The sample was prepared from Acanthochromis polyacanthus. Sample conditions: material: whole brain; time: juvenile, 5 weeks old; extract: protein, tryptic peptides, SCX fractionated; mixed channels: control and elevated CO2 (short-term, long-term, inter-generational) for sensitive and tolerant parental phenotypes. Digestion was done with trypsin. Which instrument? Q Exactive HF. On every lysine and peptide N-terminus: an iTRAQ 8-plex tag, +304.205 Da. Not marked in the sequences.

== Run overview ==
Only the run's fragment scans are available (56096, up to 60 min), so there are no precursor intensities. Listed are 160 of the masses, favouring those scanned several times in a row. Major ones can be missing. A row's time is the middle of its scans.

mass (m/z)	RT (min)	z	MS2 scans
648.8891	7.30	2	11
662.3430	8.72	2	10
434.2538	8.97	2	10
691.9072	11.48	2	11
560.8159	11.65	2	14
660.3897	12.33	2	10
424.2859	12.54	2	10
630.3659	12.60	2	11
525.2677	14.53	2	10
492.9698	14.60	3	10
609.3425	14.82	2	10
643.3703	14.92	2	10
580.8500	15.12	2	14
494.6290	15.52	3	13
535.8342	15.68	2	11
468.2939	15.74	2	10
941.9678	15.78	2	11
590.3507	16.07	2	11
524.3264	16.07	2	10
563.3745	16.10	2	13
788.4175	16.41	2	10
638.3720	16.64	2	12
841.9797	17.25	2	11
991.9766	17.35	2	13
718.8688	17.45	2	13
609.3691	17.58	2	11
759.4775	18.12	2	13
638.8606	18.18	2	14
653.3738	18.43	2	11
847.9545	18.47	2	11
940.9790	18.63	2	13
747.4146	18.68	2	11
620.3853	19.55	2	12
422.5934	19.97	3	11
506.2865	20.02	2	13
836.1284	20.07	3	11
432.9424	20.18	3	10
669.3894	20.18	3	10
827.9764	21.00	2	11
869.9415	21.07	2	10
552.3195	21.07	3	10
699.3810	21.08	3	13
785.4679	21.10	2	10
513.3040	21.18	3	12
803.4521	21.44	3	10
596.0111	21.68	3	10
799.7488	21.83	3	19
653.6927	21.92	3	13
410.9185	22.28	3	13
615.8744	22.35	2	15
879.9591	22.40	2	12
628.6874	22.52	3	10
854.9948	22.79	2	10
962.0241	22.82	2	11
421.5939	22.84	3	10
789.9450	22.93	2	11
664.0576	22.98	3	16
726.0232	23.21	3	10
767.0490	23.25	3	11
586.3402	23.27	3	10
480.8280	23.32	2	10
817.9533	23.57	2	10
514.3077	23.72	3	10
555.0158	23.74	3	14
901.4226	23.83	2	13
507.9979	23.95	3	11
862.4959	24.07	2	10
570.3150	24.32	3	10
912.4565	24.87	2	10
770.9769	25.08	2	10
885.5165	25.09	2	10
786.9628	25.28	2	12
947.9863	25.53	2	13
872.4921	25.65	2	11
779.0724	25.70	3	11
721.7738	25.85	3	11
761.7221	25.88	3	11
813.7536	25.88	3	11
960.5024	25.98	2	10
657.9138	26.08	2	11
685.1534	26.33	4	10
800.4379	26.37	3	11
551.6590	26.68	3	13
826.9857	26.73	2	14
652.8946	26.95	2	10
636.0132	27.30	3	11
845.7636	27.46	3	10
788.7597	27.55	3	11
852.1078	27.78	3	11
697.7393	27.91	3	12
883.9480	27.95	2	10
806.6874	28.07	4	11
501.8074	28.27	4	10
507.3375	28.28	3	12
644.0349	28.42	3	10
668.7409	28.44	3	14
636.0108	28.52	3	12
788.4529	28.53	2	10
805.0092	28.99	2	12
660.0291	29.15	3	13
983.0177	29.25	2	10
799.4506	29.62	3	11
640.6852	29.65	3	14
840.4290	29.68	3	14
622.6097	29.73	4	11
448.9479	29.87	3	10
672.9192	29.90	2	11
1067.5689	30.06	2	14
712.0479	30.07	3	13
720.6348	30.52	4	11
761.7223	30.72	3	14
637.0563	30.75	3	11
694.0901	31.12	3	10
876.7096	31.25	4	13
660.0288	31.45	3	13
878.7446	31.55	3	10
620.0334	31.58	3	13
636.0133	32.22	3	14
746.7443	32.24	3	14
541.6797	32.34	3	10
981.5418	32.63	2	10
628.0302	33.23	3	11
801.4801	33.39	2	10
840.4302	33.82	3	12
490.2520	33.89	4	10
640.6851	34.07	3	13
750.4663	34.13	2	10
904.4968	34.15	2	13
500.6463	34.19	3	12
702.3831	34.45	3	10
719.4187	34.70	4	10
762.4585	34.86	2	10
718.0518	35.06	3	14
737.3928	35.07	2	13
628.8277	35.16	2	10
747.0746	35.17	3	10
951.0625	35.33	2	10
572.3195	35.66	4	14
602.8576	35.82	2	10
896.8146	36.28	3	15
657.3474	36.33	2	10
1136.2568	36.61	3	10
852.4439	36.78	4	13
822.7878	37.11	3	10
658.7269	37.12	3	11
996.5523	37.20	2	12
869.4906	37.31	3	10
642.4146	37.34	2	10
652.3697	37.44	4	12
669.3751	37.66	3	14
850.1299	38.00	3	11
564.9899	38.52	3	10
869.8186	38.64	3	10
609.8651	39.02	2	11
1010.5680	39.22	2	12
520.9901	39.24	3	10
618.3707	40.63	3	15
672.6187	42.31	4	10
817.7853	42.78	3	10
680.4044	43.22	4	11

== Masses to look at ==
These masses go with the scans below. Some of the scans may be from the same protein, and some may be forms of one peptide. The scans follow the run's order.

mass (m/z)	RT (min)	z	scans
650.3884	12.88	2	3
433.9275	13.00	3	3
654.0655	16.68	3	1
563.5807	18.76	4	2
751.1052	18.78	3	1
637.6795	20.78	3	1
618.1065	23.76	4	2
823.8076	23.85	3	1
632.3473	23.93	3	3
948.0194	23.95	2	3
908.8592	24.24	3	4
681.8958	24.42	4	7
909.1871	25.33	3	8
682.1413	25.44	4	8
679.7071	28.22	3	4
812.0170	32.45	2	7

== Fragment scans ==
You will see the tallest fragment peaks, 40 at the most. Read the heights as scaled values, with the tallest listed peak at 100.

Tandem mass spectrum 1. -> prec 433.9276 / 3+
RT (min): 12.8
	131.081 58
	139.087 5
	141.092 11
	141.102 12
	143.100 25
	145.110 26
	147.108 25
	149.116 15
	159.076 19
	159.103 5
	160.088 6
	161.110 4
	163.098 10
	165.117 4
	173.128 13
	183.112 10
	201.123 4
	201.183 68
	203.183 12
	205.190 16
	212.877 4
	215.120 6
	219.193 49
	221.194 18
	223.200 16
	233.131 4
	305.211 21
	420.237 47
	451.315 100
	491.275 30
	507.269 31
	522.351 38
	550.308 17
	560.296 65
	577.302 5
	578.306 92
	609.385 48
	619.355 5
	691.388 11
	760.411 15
Fragment ions: y1 at 451.315; y2 at 522.351; y3 at 609.385; b1 at 420.237; b2 at 491.275; b3 at 578.306; b4 at 691.388; b3-H2O at 560.296; b5-H2O at 760.411; a3 at 550.308; internal-AS-CO at 131.081; internal-AS at 159.076; internal-SL-CO at 173.128; internal-SL-H2O at 183.112; internal-SL at 201.123; intact tag at 305.211
Candidate: DASLSAK
Probability correct: 50%
Close rivals: DASISAK (50%)
Leucine and isoleucine cannot be told apart here.

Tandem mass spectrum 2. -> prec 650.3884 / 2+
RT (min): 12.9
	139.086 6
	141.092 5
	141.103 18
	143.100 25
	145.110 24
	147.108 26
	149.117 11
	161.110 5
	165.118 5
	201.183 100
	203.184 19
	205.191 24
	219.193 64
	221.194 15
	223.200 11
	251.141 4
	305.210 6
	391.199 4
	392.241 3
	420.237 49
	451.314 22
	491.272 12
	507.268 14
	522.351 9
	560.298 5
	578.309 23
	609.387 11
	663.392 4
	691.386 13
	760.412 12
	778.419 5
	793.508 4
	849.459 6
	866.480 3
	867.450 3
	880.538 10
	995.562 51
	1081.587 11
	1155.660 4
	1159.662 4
Fragment ions: y1 at 451.314; y2 at 522.351; y3 at 609.387; y6 at 880.538; b1 at 420.237; b2 at 491.272; b3 at 578.309; b4 at 691.386; b5 at 778.419; b6 at 849.459; b3-H2O at 560.298; b5-H2O at 760.412; a1 at 392.241; a4 at 663.392; intact tag at 305.210
Candidate: DASLSAK
Probability correct: 50%
Close rivals: DASISAK (50%)
Leucine and isoleucine cannot be told apart here.

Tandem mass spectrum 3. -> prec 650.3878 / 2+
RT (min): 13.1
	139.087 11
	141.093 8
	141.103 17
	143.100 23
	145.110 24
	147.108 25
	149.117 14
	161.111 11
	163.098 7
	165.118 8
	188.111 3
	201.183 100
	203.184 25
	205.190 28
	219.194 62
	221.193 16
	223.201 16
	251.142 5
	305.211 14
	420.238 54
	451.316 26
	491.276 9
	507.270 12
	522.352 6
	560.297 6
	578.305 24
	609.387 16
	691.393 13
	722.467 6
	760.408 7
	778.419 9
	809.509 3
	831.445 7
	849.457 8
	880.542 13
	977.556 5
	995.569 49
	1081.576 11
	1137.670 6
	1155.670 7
Fragment ions: y1 at 451.316; y2 at 522.352; y3 at 609.387; y4 at 722.467; y5 at 809.509; y6 at 880.542; b1 at 420.238; b2 at 491.276; b3 at 578.305; b4 at 691.393; b5 at 778.419; b6 at 849.457; b3-H2O at 560.297; b5-H2O at 760.408; b6-H2O at 831.445; intact tag at 305.211
Candidate: DASLSAK
Probability correct: 50%
Close rivals: DASISAK (50%)
Leucine and isoleucine cannot be told apart here.

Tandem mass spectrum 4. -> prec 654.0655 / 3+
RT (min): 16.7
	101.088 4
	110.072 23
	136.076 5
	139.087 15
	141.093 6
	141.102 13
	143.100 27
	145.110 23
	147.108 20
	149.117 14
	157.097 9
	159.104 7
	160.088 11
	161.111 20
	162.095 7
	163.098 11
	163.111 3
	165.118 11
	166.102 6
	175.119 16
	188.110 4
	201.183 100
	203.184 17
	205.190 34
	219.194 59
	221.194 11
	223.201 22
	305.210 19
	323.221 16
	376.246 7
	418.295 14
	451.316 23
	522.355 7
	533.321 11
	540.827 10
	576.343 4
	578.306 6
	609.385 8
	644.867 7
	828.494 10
Fragment ions: y1 at 451.316; y2 at 522.355; y3 at 609.385; b1 at 418.295; b2 at 533.321; b4++ at 540.827; b5++ at 576.343; intact tag at 305.210
Candidate: LDKDASLSAK
Probability correct: 45%
Close rivals: LDKDASISAK (45%)
Leucine and isoleucine cannot be told apart here.

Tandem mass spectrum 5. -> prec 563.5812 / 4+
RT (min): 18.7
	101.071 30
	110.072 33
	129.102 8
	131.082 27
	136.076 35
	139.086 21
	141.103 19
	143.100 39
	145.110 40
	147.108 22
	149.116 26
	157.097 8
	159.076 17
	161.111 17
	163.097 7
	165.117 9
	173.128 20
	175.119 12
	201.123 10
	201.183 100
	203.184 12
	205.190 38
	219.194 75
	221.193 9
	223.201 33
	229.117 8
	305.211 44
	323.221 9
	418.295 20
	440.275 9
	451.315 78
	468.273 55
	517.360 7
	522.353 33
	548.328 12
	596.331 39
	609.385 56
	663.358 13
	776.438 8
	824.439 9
Fragment ions: y1 at 451.315; y2 at 522.353; y3 at 609.385; b1 at 468.273; b2 at 596.331; b4 at 824.439; a1 at 440.275; internal-DKD at 663.358; internal-LDKD at 776.438; Q immonium at 101.071; Y immonium at 136.076; intact tag at 305.211
Candidate: YQLDKDASISAK
Probability correct: 99%

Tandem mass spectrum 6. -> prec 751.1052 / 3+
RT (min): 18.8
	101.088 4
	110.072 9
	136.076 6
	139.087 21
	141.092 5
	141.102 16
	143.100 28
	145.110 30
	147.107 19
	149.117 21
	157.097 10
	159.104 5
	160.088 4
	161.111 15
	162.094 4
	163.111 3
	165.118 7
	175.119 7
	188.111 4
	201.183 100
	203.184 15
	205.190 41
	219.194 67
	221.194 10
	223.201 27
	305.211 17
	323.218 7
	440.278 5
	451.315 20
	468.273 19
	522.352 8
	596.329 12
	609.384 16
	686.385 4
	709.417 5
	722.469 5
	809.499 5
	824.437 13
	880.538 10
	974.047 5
Same neutral mass as scan 5, in a different charge state and at about the same time. Shared peaks include scan 5's b1, b2, b4, y1, y2 and y3.
Fragment ions: y1 at 451.315; y2 at 522.352; y3 at 609.384; y4 at 722.469; y5 at 809.499; y6 at 880.538; b1 at 468.273; b2 at 596.329; b3 at 709.417; b4 at 824.437; b6++ at 686.385; a1 at 440.278; Y immonium at 136.076; intact tag at 305.211
Candidate: YQLDKDASISAK
Probability correct: 99%

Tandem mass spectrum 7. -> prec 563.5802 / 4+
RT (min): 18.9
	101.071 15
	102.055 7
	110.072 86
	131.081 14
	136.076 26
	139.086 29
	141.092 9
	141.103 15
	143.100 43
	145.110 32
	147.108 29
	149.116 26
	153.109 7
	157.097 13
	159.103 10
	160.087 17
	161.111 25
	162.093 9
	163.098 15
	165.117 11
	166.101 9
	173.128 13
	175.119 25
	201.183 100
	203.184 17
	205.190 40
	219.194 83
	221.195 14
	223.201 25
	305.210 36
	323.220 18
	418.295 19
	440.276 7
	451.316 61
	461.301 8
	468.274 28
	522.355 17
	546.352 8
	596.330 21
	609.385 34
Same neutral mass as scan 6, at another charge and at about the same time. Shared peaks include that scan's b1, b2, y1, y2 and y3.
Fragment ions: y1 at 451.316; y2 at 522.355; y3 at 609.385; b1 at 468.274; b2 at 596.330; a1 at 440.276; Q immonium at 101.071; Y immonium at 136.076; intact tag at 305.210
Candidate: YQLDKDASISAK
Probability correct: 90%

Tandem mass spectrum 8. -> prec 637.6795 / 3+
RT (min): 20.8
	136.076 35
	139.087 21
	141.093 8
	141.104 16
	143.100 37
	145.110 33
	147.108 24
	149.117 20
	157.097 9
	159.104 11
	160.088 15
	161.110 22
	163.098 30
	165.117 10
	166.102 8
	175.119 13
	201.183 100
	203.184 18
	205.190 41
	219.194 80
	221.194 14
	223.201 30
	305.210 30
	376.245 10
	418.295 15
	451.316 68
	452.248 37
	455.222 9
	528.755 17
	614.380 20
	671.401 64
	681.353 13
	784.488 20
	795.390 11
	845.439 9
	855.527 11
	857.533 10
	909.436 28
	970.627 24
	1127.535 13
Fragment ions: y1 at 451.316; y2 at 614.380; y3 at 671.401; y4 at 784.488; y5 at 855.527; b1 at 452.248; b3 at 681.353; b4 at 795.390; b5 at 909.436; b7 at 1127.535; b5-CH4SO at 845.439; Y immonium at 136.076; intact tag at 305.210
Candidate: M(+15.99)TQNNFAIGYK
Probability correct: 99%

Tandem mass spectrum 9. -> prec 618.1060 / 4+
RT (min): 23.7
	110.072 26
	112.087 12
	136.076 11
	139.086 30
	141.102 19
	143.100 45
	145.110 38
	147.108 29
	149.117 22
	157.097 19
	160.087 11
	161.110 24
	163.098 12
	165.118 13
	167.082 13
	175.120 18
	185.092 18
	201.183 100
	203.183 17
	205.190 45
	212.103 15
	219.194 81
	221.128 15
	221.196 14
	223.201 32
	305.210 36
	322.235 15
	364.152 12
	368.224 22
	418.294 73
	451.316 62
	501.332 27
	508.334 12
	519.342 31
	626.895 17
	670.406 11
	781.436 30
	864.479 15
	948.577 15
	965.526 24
Fragment ions: y1 at 451.316; y6++ at 626.895; y7++ at 670.406; b1 at 418.294; b2 at 519.342; b4 at 781.436; b2-H2O at 501.332; b5-H2O at 864.479; b6-H2O at 965.526; intact tag at 305.210
Candidate: LTFDTTFSPNTGKK
Probability correct: 90%

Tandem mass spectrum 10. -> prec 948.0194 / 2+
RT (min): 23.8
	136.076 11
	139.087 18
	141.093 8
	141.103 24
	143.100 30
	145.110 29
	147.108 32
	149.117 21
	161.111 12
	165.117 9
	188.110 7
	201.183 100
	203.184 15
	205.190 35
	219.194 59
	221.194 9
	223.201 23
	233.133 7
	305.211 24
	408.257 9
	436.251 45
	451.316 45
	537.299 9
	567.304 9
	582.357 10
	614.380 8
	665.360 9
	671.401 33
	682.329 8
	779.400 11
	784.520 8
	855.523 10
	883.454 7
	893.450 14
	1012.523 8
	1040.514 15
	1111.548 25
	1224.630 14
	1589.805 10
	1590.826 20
Compared with scan 8, this peptide measures about 15.99 Da lighter. The peaks in common include that scan's y1, y2, y3 and y5. Shifted by that mass: scan 8's b1 to 436.251, b3 to 665.360, b4 to 779.400, b5 to 893.450, b7 to 1111.548.
Fragment ions: y1 at 451.316; y2 at 614.380; y3 at 671.401; y5 at 855.523; b1 at 436.251; b2 at 537.299; b3 at 665.360; b4 at 779.400; b5 at 893.450; b6 at 1040.514; b7 at 1111.548; b8 at 1224.630; a1 at 408.257; a6 at 1012.523; Y immonium at 136.076; intact tag at 305.211
Candidate: MTQNNFAIGYK
Probability correct: 99%

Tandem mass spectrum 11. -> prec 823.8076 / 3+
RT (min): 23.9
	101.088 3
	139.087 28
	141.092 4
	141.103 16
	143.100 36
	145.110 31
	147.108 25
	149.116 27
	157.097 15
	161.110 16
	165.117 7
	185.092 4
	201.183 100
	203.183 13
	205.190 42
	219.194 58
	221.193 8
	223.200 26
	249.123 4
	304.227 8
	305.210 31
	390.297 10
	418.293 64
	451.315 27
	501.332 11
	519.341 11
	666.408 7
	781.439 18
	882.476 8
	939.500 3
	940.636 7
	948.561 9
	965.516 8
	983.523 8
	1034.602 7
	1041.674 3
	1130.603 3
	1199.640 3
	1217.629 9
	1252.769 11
Same neutral mass as scan 9, at another charge and at about the same time. The peaks in common include that scan's b1, b2, b4 and y1.
Fragment ions: y1 at 451.315; y3 at 940.636; y4 at 1041.674; y6 at 1252.769; b1 at 418.293; b2 at 519.341; b3 at 666.408; b4 at 781.439; b5 at 882.476; b6 at 983.523; b7 at 1130.603; b8 at 1217.629; b2-H2O at 501.332; b6-H2O at 965.516; b8-H2O at 1199.640; a1 at 390.297; intact tag at 305.210
Candidate: LTFDTTFSPNTGKK
Probability correct: 99%

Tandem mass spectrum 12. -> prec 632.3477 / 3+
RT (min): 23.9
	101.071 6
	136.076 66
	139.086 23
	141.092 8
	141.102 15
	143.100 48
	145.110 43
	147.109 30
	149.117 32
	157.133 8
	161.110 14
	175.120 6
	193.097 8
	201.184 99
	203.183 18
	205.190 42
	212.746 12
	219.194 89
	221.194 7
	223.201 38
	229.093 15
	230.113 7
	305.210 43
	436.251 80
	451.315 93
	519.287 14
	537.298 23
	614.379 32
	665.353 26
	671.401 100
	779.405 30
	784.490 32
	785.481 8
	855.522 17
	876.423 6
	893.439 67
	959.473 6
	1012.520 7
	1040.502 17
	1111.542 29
Same neutral mass as scan 10, at another charge and at about the same time. The peaks in common include scan 10's b4, b5, b6, b7, y1, y2, y3 and y5.
Fragment ions: y1 at 451.315; y2 at 614.379; y3 at 671.401; y4 at 784.490; y5 at 855.522; b1 at 436.251; b2 at 537.298; b3 at 665.353; b4 at 779.405; b5 at 893.439; b6 at 1040.502; b7 at 1111.542; b2-H2O at 519.287; b5-NH3 at 876.423; a6 at 1012.520; internal-NN at 229.093; internal-TQ at 230.113; Q immonium at 101.071; Y immonium at 136.076; intact tag at 305.210
Candidate: MTQNNFAIGYK
Probability correct: 99%

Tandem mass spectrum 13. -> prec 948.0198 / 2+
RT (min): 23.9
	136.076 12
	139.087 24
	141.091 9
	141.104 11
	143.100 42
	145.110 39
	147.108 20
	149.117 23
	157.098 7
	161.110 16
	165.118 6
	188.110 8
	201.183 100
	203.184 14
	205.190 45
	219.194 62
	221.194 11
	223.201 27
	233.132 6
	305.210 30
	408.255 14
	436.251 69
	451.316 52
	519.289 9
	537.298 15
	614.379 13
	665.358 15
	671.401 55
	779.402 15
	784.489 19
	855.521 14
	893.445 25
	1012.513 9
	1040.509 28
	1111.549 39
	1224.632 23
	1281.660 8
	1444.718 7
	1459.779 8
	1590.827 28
Same precursor as scan 10 and at about the same time. Shared peaks include that scan's b5, b6, b7, b8, y1, y2, y3 and y5.
Fragment ions: y1 at 451.316; y2 at 614.379; y3 at 671.401; y4 at 784.489; y5 at 855.521; y10 at 1459.779; b1 at 436.251; b2 at 537.298; b3 at 665.358; b4 at 779.402; b5 at 893.445; b6 at 1040.509; b7 at 1111.549; b8 at 1224.632; b9 at 1281.660; b10 at 1444.718; b2-H2O at 519.289; a1 at 408.255; a6 at 1012.513; Y immonium at 136.076; intact tag at 305.210
Candidate: MTQNNFAIGYK
Probability correct: 99%

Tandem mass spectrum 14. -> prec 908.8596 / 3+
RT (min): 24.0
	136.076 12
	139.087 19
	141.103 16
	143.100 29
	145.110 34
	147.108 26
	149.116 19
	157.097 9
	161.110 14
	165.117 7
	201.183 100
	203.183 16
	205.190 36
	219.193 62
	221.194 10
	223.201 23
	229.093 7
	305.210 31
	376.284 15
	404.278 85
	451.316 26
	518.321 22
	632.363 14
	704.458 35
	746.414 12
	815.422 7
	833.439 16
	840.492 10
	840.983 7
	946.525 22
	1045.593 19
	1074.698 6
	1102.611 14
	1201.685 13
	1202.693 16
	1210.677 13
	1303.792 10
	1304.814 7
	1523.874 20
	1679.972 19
Fragment ions: y1 at 451.316; y4 at 704.458; y7 at 1074.698; y9 at 1303.792; y11 at 1523.874; y13 at 1679.972; y13++ at 840.492; b1 at 404.278; b2 at 518.321; b3 at 632.363; b4 at 746.414; b5 at 833.439; b6 at 946.525; b7 at 1045.593; b8 at 1102.611; b9 at 1201.685; b5-H2O at 815.422; a1 at 376.284; internal-VG at 157.097; internal-NN at 229.093; Y immonium at 136.076; intact tag at 305.210; b9 isotope at 1202.693
Candidate: VNNNSLVGVGYTQTLRPGVK
Probability correct: 99%

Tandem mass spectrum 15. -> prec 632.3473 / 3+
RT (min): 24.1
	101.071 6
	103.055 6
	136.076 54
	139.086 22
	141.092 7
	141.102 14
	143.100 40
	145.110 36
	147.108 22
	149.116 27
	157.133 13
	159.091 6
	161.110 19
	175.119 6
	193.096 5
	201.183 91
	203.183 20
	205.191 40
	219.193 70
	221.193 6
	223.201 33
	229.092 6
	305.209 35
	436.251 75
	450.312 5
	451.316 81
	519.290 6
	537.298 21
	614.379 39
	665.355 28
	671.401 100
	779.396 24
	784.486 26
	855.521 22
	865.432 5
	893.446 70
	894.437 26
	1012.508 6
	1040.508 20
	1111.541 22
The same precursor as scan 12 and at about the same time. The peaks in common include that scan's b5, b6, b7, y1, y2, y3, y4 and y5.
Fragment ions: y1 at 451.316; y2 at 614.379; y3 at 671.401; y4 at 784.486; y5 at 855.521; b1 at 436.251; b2 at 537.298; b3 at 665.355; b4 at 779.396; b5 at 893.446; b6 at 1040.508; b7 at 1111.541; b2-H2O at 519.290; a6 at 1012.508; internal-NN at 229.092; Q immonium at 101.071; Y immonium at 136.076; intact tag at 305.209
Candidate: MTQNNFAIGYK
Probability correct: 99%

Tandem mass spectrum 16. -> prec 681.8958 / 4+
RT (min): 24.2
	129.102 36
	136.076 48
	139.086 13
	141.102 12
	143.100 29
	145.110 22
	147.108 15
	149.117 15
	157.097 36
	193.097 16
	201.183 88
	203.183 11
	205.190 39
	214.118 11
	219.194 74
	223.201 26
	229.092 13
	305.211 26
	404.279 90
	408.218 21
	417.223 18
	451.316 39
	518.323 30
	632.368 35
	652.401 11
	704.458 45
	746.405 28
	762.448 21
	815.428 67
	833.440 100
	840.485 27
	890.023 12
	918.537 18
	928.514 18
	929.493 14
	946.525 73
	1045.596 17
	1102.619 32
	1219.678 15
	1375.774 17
The same neutral mass as scan 14, in a different charge state and at about the same time. The peaks in common include that scan's b4, b5, b6, b7, b8, y1, y4 and y13++.
Fragment ions: y1 at 451.316; y4 at 704.458; y9++ at 652.401; y11++ at 762.448; y13++ at 840.485; y14++ at 890.023; b1 at 404.279; b2 at 518.323; b3 at 632.368; b4 at 746.405; b5 at 833.440; b6 at 946.525; b7 at 1045.596; b8 at 1102.619; b5-H2O at 815.428; b6-H2O at 928.514; b6-NH3 at 929.493; internal-VG-CO at 129.102; internal-VG at 157.097; internal-GVG at 214.118; internal-NN at 229.092; Y immonium at 136.076; intact tag at 305.211
Candidate: VNNNSLVGVGYTQTLRPGVK
Probability correct: 99%

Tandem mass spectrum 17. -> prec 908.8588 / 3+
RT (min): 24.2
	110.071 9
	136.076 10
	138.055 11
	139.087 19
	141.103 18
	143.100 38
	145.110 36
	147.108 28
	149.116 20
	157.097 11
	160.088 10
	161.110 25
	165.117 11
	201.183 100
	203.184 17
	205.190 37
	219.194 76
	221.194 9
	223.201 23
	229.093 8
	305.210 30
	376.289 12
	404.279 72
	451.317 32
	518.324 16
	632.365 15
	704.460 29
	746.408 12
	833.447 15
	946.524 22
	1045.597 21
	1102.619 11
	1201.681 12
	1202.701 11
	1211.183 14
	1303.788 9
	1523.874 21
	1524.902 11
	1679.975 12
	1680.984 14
The same neutral mass as scan 16, in a different charge state and at about the same time. The peaks in common include that scan's b3, b4, b5, b6, b7, b8, y1 and y4.
Fragment ions: y1 at 451.317; y4 at 704.460; y9 at 1303.788; y11 at 1523.874; y13 at 1679.975; b1 at 404.279; b2 at 518.324; b3 at 632.365; b4 at 746.408; b5 at 833.447; b6 at 946.524; b7 at 1045.597; b8 at 1102.619; b9 at 1201.681; a1 at 376.289; Y immonium at 136.076; intact tag at 305.210; y13 isotope at 1680.984
Candidate: VNNNSLVGVGYTQTLRPGVK
Probability correct: 99%

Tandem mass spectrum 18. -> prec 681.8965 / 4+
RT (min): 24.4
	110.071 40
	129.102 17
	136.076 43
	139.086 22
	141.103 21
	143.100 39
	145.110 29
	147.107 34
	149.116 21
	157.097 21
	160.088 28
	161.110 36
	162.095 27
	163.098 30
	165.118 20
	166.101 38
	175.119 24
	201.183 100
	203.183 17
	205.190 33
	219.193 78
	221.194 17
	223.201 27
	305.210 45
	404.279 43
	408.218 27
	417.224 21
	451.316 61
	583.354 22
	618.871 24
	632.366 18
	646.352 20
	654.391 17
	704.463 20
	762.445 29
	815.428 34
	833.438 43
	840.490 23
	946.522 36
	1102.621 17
Same neutral mass as scan 14, in a different charge state and at about the same time. Recurring here: that scan's b1, b3, b5, b6, b8, y1, y4 and y13++.
Fragment ions: y1 at 451.316; y4 at 704.463; y11++ at 762.445; y13++ at 840.490; b1 at 404.279; b3 at 632.366; b5 at 833.438; b6 at 946.522; b8 at 1102.621; b5-H2O at 815.428; Y immonium at 136.076; intact tag at 305.210
Candidate: VNNNSLVGVGYTQTLRPGVK
Probability correct: 90%

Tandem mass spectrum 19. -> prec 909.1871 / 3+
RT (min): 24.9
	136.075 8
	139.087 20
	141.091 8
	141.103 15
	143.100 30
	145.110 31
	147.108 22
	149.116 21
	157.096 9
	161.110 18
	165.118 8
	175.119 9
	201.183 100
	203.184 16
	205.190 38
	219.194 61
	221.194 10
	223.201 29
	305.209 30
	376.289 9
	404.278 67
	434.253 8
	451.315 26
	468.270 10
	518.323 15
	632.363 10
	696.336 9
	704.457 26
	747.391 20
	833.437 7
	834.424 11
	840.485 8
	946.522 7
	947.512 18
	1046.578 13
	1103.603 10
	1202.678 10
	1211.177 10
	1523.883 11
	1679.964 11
Compared with scan 14, the neutral mass is about 0.98 Da heavier. Shared peaks include that scan's b1, b2, b3, y1, y4, y11, y13 and y13++. Shifted by that mass: that scan's b4 to 747.391, b5 to 834.424, b6 to 947.512, b7 to 1046.578, b8 to 1103.603.
Fragment ions: y1 at 451.315; y4 at 704.457; y11 at 1523.883; y13 at 1679.964; y13++ at 840.485; b1 at 404.278; b2 at 518.323; b3 at 632.363; b4 at 747.391; b5 at 834.424; b6 at 947.512; b7 at 1046.578; b8 at 1103.603; b9 at 1202.678; a1 at 376.289; Y immonium at 136.075; intact tag at 305.209
Candidate: VNNN(+0.98)SLVGVGYTQTLRPGVK
Probability correct: 98%

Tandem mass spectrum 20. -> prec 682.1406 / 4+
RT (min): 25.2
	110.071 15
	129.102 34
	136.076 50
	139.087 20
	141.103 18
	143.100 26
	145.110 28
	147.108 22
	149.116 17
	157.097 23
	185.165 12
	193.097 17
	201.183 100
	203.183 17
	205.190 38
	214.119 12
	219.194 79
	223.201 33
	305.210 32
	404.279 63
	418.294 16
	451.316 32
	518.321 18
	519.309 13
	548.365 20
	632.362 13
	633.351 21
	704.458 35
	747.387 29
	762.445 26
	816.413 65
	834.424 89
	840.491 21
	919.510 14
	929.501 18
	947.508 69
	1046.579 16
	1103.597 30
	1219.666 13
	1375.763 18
Fragment ions: y1 at 451.316; y4 at 704.458; y11++ at 762.445; y13++ at 840.491; b1 at 404.279; b2 at 518.321; b3 at 633.351; b4 at 747.387; b5 at 834.424; b6 at 947.508; b7 at 1046.579; b8 at 1103.597; b5-H2O at 816.413; b6-H2O at 929.501; a6 at 919.510; internal-VG-CO at 129.102; internal-VG at 157.097; internal-GVG at 214.119; Y immonium at 136.076; intact tag at 305.210
Candidate: VNN(+0.98)NSLVGVGYTQTLRPGVK
Probability correct: 40%
Close rivals: VNNN(+0.98)SLVGVGYTQTLRPGVK (30%); VN(+0.98)NNSLVGVGYTQTLRPGVK (25%)
Too few site-determining ions to place the modification firmly.

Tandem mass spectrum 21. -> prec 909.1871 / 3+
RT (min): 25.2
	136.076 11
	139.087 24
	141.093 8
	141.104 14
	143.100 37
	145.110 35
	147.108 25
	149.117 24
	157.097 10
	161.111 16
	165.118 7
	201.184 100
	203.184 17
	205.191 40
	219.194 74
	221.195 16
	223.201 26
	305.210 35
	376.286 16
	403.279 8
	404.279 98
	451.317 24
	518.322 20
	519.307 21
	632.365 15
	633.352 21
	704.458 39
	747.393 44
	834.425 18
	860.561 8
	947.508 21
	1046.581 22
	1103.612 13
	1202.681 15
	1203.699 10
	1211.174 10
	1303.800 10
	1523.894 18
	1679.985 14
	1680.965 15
Fragment ions: y1 at 451.317; y4 at 704.458; y5 at 860.561; y9 at 1303.800; y11 at 1523.894; y13 at 1679.985; b1 at 404.279; b2 at 518.322; b3 at 632.365; b4 at 747.393; b5 at 834.425; b6 at 947.508; b7 at 1046.581; b8 at 1103.612; b9 at 1202.681; a1 at 376.286; internal-VG at 157.097; Y immonium at 136.076; intact tag at 305.210
Candidate: VNNN(+0.98)SLVGVGYTQTLRPGVK
Probability correct: 45%
Close rivals: VN(+0.98)NNSLVGVGYTQTLRPGVK (30%); VNN(+0.98)NSLVGVGYTQTLRPGVK (20%)
Too few site-determining ions to place the modification firmly.

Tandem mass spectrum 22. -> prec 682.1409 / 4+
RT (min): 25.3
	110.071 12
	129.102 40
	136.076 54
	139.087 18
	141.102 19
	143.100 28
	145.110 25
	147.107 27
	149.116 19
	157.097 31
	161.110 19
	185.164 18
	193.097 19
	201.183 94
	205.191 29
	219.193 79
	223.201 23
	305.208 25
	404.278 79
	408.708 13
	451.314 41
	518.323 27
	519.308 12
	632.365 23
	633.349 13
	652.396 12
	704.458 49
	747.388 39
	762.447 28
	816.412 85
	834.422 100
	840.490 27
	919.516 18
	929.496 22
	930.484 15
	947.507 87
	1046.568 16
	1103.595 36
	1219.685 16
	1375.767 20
Fragment ions: y1 at 451.314; y4 at 704.458; y9++ at 652.396; y11++ at 762.447; y13++ at 840.490; b1 at 404.278; b2 at 518.323; b3 at 632.365; b4 at 747.388; b5 at 834.422; b6 at 947.507; b7 at 1046.568; b8 at 1103.595; b5-H2O at 816.412; b6-H2O at 929.496; b6-NH3 at 930.484; a6 at 919.516; internal-VG-CO at 129.102; internal-VG at 157.097; Y immonium at 136.076
Candidate: VNNN(+0.98)SLVGVGYTQTLRPGVK
Probability correct: 45%
Close rivals: VNN(+0.98)NSLVGVGYTQTLRPGVK (30%); VN(+0.98)NNSLVGVGYTQTLRPGVK (20%)
Too few site-determining ions to place the modification firmly.

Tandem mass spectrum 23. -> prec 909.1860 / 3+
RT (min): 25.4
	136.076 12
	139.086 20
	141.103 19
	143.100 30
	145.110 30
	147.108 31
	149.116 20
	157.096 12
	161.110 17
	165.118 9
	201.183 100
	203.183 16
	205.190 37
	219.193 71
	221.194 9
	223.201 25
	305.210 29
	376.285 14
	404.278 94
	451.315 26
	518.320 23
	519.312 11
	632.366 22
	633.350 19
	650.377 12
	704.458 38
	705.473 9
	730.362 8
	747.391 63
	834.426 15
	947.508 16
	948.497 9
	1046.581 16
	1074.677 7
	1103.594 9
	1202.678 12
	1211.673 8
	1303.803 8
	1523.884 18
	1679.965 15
Same precursor as scan 19. Shared peaks include that scan's b6, b7, b8, b9, y1, y4, y11 and y13.
Fragment ions: y1 at 451.315; y4 at 704.458; y7 at 1074.677; y9 at 1303.803; y11 at 1523.884; y13 at 1679.965; b1 at 404.278; b2 at 518.320; b3 at 632.366; b4 at 747.391; b5 at 834.426; b6 at 947.508; b7 at 1046.581; b8 at 1103.594; b9 at 1202.678; b4-NH3 at 730.362; a1 at 376.285; internal-VG at 157.096; Y immonium at 136.076; intact tag at 305.210
Candidate: VNNN(+0.98)SLVGVGYTQTLRPGVK
Probability correct: 70%
Close rivals: VNN(+0.98)NSLVGVGYTQTLRPGVK (15%); VN(+0.98)NNSLVGVGYTQTLRPGVK (10%)
Too few site-determining ions to place the modification firmly.

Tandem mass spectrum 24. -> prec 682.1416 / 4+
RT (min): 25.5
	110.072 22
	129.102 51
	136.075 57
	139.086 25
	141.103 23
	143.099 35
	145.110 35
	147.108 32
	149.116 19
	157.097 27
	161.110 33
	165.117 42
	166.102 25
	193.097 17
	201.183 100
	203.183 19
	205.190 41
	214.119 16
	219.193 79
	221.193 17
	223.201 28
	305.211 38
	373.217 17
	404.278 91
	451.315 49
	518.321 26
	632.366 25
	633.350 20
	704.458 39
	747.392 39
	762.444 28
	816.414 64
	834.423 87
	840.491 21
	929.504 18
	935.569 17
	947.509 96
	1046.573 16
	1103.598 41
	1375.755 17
The same neutral mass as scan 19, in a different charge state. Recurring here: scan 19's b4, b5, b6, b7, b8, y1, y4 and y13++.
Fragment ions: y1 at 451.315; y4 at 704.458; y11++ at 762.444; y13++ at 840.491; b1 at 404.278; b2 at 518.321; b3 at 632.366; b4 at 747.392; b5 at 834.423; b6 at 947.509; b7 at 1046.573; b8 at 1103.598; b5-H2O at 816.414; b6-H2O at 929.504; internal-VG-CO at 129.102; internal-VG at 157.097; internal-GVG at 214.119; Y immonium at 136.075; intact tag at 305.211
Candidate: VNNN(+0.98)SLVGVGYTQTLRPGVK
Probability correct: 60%
Close rivals: VNN(+0.98)NSLVGVGYTQTLRPGVK (40%)
Too few site-determining ions to place the modification firmly.

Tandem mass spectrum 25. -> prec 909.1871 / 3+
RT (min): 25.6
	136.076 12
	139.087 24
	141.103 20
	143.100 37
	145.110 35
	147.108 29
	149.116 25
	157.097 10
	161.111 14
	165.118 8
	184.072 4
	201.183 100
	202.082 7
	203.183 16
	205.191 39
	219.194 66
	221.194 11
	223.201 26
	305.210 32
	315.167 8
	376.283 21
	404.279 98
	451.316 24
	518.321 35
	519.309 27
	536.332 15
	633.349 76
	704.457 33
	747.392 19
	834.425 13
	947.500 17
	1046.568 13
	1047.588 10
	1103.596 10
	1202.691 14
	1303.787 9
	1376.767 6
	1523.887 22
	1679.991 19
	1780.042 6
Same precursor as scan 19. A modification may sit on another residue here, which would move the fragments between the two sites. The peaks in common include scan 19's b5, b6, b7, b8, y1, y4, y11 and y13.
Fragment ions: y1 at 451.316; y4 at 704.457; y9 at 1303.787; y11 at 1523.887; y13 at 1679.991; b1 at 404.279; b2 at 518.321; b3 at 633.349; b4 at 747.392; b5 at 834.425; b6 at 947.500; b7 at 1046.568; b8 at 1103.596; a1 at 376.283; internal-VG at 157.097; internal-NS-H2O at 184.072; internal-NS at 202.082; internal-NSL at 315.167; Y immonium at 136.076; intact tag at 305.210
Candidate: VNN(+0.98)NSLVGVGYTQTLRPGVK
Probability correct: 65%
Close rivals: VN(+0.98)NNSLVGVGYTQTLRPGVK (25%)
Too few site-determining ions to place the modification firmly.

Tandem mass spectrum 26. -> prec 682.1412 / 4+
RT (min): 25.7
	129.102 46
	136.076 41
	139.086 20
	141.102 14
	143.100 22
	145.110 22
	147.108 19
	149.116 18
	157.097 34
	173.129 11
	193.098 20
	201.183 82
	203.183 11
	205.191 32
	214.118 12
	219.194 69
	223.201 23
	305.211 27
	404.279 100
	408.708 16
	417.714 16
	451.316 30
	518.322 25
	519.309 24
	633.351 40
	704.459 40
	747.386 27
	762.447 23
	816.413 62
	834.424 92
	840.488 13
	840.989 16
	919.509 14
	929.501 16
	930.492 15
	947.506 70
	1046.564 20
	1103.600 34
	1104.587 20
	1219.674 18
Same neutral mass as scan 19, in a different charge state. A modification may sit on another residue here, which would move the fragments between the two sites. Shared peaks include scan 19's b4, b5, b6, b7, b8, y1, y4 and y13++.
Fragment ions: y1 at 451.316; y4 at 704.459; y11++ at 762.447; y13++ at 840.488; b1 at 404.279; b2 at 518.322; b3 at 633.351; b4 at 747.386; b5 at 834.424; b6 at 947.506; b7 at 1046.564; b8 at 1103.600; b5-H2O at 816.413; b6-H2O at 929.501; b6-NH3 at 930.492; a6 at 919.509; internal-VG-CO at 129.102; internal-VG at 157.097; internal-GVG at 214.118; Y immonium at 136.076; intact tag at 305.211; y13++ isotope at 840.989
Candidate: VNN(+0.98)NSLVGVGYTQTLRPGVK
Probability correct: 75%
Close rivals: VN(+0.98)NNSLVGVGYTQTLRPGVK (20%)
Too few site-determining ions to place the modification firmly.

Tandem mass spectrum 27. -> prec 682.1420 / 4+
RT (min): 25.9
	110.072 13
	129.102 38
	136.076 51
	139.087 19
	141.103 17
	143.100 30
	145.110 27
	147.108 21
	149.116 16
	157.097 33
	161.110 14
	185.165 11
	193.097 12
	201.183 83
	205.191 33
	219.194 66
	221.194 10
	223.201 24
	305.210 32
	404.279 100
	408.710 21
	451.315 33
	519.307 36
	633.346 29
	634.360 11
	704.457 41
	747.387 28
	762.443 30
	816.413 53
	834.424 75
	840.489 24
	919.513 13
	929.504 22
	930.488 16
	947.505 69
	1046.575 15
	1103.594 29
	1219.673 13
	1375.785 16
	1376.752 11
The same neutral mass as scan 19, in a different charge state. A modification may sit on another residue here, which would move the fragments between the two sites. Shared peaks include scan 19's b4, b5, b6, b7, b8, y1, y4 and y13++.
Fragment ions: y1 at 451.315; y4 at 704.457; y11++ at 762.443; y13++ at 840.489; b1 at 404.279; b2 at 519.307; b3 at 633.346; b4 at 747.387; b5 at 834.424; b6 at 947.505; b7 at 1046.575; b8 at 1103.594; b5-H2O at 816.413; b6-H2O at 929.504; b6-NH3 at 930.488; a6 at 919.513; internal-VG-CO at 129.102; internal-VG at 157.097; Y immonium at 136.076; intact tag at 305.210
Candidate: VN(+0.98)NNSLVGVGYTQTLRPGVK
Probability correct: 95%

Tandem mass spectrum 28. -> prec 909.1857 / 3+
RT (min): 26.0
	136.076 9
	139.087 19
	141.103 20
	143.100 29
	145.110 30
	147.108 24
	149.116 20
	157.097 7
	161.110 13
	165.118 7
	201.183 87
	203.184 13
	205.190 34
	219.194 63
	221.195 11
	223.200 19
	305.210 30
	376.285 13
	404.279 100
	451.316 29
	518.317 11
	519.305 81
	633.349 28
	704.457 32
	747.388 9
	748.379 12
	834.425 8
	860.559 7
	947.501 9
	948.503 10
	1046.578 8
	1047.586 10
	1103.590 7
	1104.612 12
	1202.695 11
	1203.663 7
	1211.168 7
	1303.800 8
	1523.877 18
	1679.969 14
Fragment ions: y1 at 451.316; y4 at 704.457; y5 at 860.559; y9 at 1303.800; y11 at 1523.877; y13 at 1679.969; y18++ at 1104.612; b1 at 404.279; b2 at 518.317; b3 at 633.349; b4 at 747.388; b5 at 834.425; b6 at 947.501; b7 at 1046.578; b8 at 1103.590; a1 at 376.285; Y immonium at 136.076; intact tag at 305.210; b6 isotope at 948.503; b7 isotope at 1047.586
Candidate: VNN(+0.98)NSLVGVGYTQTLRPGVK
Probability correct: 50%
Close rivals: VN(+0.98)NNSLVGVGYTQTLRPGVK (45%)
Too few site-determining ions to place the modification firmly.

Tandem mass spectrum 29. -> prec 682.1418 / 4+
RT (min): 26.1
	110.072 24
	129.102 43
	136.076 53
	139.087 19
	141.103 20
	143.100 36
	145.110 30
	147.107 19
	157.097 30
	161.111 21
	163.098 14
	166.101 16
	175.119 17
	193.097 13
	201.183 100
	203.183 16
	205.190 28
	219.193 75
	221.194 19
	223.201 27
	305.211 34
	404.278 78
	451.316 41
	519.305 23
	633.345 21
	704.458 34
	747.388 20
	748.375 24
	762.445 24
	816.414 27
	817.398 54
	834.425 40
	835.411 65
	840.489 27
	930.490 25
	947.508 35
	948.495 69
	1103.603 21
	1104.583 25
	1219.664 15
Same precursor as scan 27 and at about the same time. The peaks in common include that scan's b4, b5, b6, b8, y1, y4, y11++ and y13++.
Fragment ions: y1 at 451.316; y4 at 704.458; y11++ at 762.445; y13++ at 840.489; b1 at 404.278; b2 at 519.305; b3 at 633.345; b4 at 747.388; b5 at 834.425; b6 at 947.508; b8 at 1103.603; b5-H2O at 816.414; b5-NH3 at 817.398; b6-NH3 at 930.490; Y immonium at 136.076; intact tag at 305.211
Candidate: VN(+0.98)NNSLVGVGYTQTLRPGVK
Probability correct: 90%
Close rivals: VNN(+0.98)NSLVGVGYTQTLRPGVK (5%)
Too few site-determining ions to place the modification firmly.

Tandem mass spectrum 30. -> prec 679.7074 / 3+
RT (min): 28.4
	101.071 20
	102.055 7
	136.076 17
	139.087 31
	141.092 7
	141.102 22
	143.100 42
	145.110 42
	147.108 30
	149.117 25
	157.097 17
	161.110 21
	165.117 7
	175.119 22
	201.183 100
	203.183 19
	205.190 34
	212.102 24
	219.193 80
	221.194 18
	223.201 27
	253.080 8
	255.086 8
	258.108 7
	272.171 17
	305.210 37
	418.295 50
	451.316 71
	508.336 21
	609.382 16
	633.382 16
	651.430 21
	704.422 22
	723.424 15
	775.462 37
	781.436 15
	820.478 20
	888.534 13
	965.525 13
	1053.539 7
Against scan 9, this peptide measures about 432.29 Da lighter. Recurring here: that scan's b1, b4 and y1.
Fragment ions: y1 at 451.316; y2 at 508.336; y3 at 609.382; y4 at 723.424; y5 at 820.478; b1 at 418.295; b4 at 781.436; b6-H2O at 965.525; intact tag at 305.210
Candidate: LTFDTTFSPNTGK
Probability correct: 99%
Likely co-fragmented peptide: TNLAALEQIQTVK, charge 3, m/z 679.74; its peaks: b3 at 633.382; y3 at 651.430; b4 at 704.422; b5 at 775.462; b6 at 888.534

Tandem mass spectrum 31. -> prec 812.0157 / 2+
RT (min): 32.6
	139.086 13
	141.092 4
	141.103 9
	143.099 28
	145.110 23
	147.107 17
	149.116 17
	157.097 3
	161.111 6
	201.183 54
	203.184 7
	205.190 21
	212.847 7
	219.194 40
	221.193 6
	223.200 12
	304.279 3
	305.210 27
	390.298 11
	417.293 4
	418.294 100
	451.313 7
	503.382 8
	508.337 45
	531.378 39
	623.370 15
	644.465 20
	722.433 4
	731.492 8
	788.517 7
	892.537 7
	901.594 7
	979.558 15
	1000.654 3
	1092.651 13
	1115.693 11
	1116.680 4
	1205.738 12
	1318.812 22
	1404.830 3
Fragment ions: y1 at 451.313; y2 at 508.337; y3 at 623.370; y4 at 722.433; y6 at 892.537; y7 at 979.558; y8 at 1092.651; y9 at 1205.738; b1 at 418.294; b2 at 531.378; b3 at 644.465; b4 at 731.492; b5 at 788.517; b6 at 901.594; b7 at 1000.654; b8 at 1115.693; a1 at 390.298; a2 at 503.382; intact tag at 305.210
Candidate: LILSGLVDGK
Probability correct: 99%

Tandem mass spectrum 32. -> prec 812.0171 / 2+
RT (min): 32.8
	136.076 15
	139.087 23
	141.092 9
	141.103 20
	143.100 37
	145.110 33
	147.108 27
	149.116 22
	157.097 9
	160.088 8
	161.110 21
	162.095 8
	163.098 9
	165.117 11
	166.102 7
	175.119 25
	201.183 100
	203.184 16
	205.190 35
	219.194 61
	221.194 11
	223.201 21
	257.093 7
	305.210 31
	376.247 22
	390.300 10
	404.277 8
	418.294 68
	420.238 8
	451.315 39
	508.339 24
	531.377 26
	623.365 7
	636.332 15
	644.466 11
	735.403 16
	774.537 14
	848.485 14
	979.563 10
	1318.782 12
The same precursor as scan 31 and at about the same time. Recurring here: scan 31's b1, b2, b3, y1, y2, y3 and y7.
Fragment ions: y1 at 451.315; y2 at 508.339; y3 at 623.365; y7 at 979.563; b1 at 418.294; b2 at 531.377; b3 at 644.466; a1 at 390.300; intact tag at 305.210
Candidate: LILSGLVDGK
Probability correct: 99%

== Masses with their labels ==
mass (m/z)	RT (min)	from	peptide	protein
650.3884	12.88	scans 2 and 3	DASLSAK (I or L uncertain)	Non-selective voltage-gated ion channel VDAC2 (A0A3Q1EJC2)
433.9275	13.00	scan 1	DASLSAK (I or L uncertain)	Non-selective voltage-gated ion channel VDAC2 (A0A3Q1EJC2)
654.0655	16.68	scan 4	LDKDASLSAK (I or L uncertain)	Non-selective voltage-gated ion channel VDAC2 (A0A3Q1EJC2)
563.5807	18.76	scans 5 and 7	YQLDKDASISAK	Non-selective voltage-gated ion channel VDAC2 (A0A3Q1EJC2)
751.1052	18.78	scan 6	YQLDKDASISAK	Non-selective voltage-gated ion channel VDAC2 (A0A3Q1EJC2)
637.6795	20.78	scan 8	M(+15.99)TQNNFAIGYK	Non-selective voltage-gated ion channel VDAC2 (A0A3Q1EJC2)
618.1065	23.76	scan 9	LTFDTTFSPNTGKK	Non-selective voltage-gated ion channel VDAC2 (A0A3Q1EJC2)
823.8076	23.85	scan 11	LTFDTTFSPNTGKK	Non-selective voltage-gated ion channel VDAC2 (A0A3Q1EJC2)
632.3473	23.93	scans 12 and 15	MTQNNFAIGYK	Non-selective voltage-gated ion channel VDAC2 (A0A3Q1EJC2)
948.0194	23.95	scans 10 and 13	MTQNNFAIGYK	Non-selective voltage-gated ion channel VDAC2 (A0A3Q1EJC2)
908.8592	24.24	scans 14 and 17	VNNNSLVGVGYTQTLRPGVK	Non-selective voltage-gated ion channel VDAC2 (A0A3Q1EJC2)
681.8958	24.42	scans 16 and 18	VNNNSLVGVGYTQTLRPGVK	Non-selective voltage-gated ion channel VDAC2 (A0A3Q1EJC2)
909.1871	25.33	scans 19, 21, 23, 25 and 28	VNNN(+0.98)SLVGVGYTQTLRPGVK	Non-selective voltage-gated ion channel VDAC2 (A0A3Q1EJC2)
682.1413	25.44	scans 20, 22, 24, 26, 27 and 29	VN(+0.98)NNSLVGVGYTQTLRPGVK	Non-selective voltage-gated ion channel VDAC2 (A0A3Q1EJC2)
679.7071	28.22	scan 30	LTFDTTFSPNTGK	Non-selective voltage-gated ion channel VDAC2 (A0A3Q1EJC2)
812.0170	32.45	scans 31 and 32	LILSGLVDGK	Non-selective voltage-gated ion channel VDAC2 (A0A3Q1EJC2)

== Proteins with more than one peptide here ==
- Scans 1, 2, 3, 4, 5, 6, 7, 8, 9, 10, 11, 12, 13, 14, 15, 16, 17, 18, 19, 20, 21, 22, 23, 24, 25, 26, 27, 28, 29, 30, 31 and 32: 8 peptides of Non-selective voltage-gated ion channel VDAC2 (A0A3Q1EJC2). These scans cover residues 97-110, 164-174 and 225-266 of its 283 residues.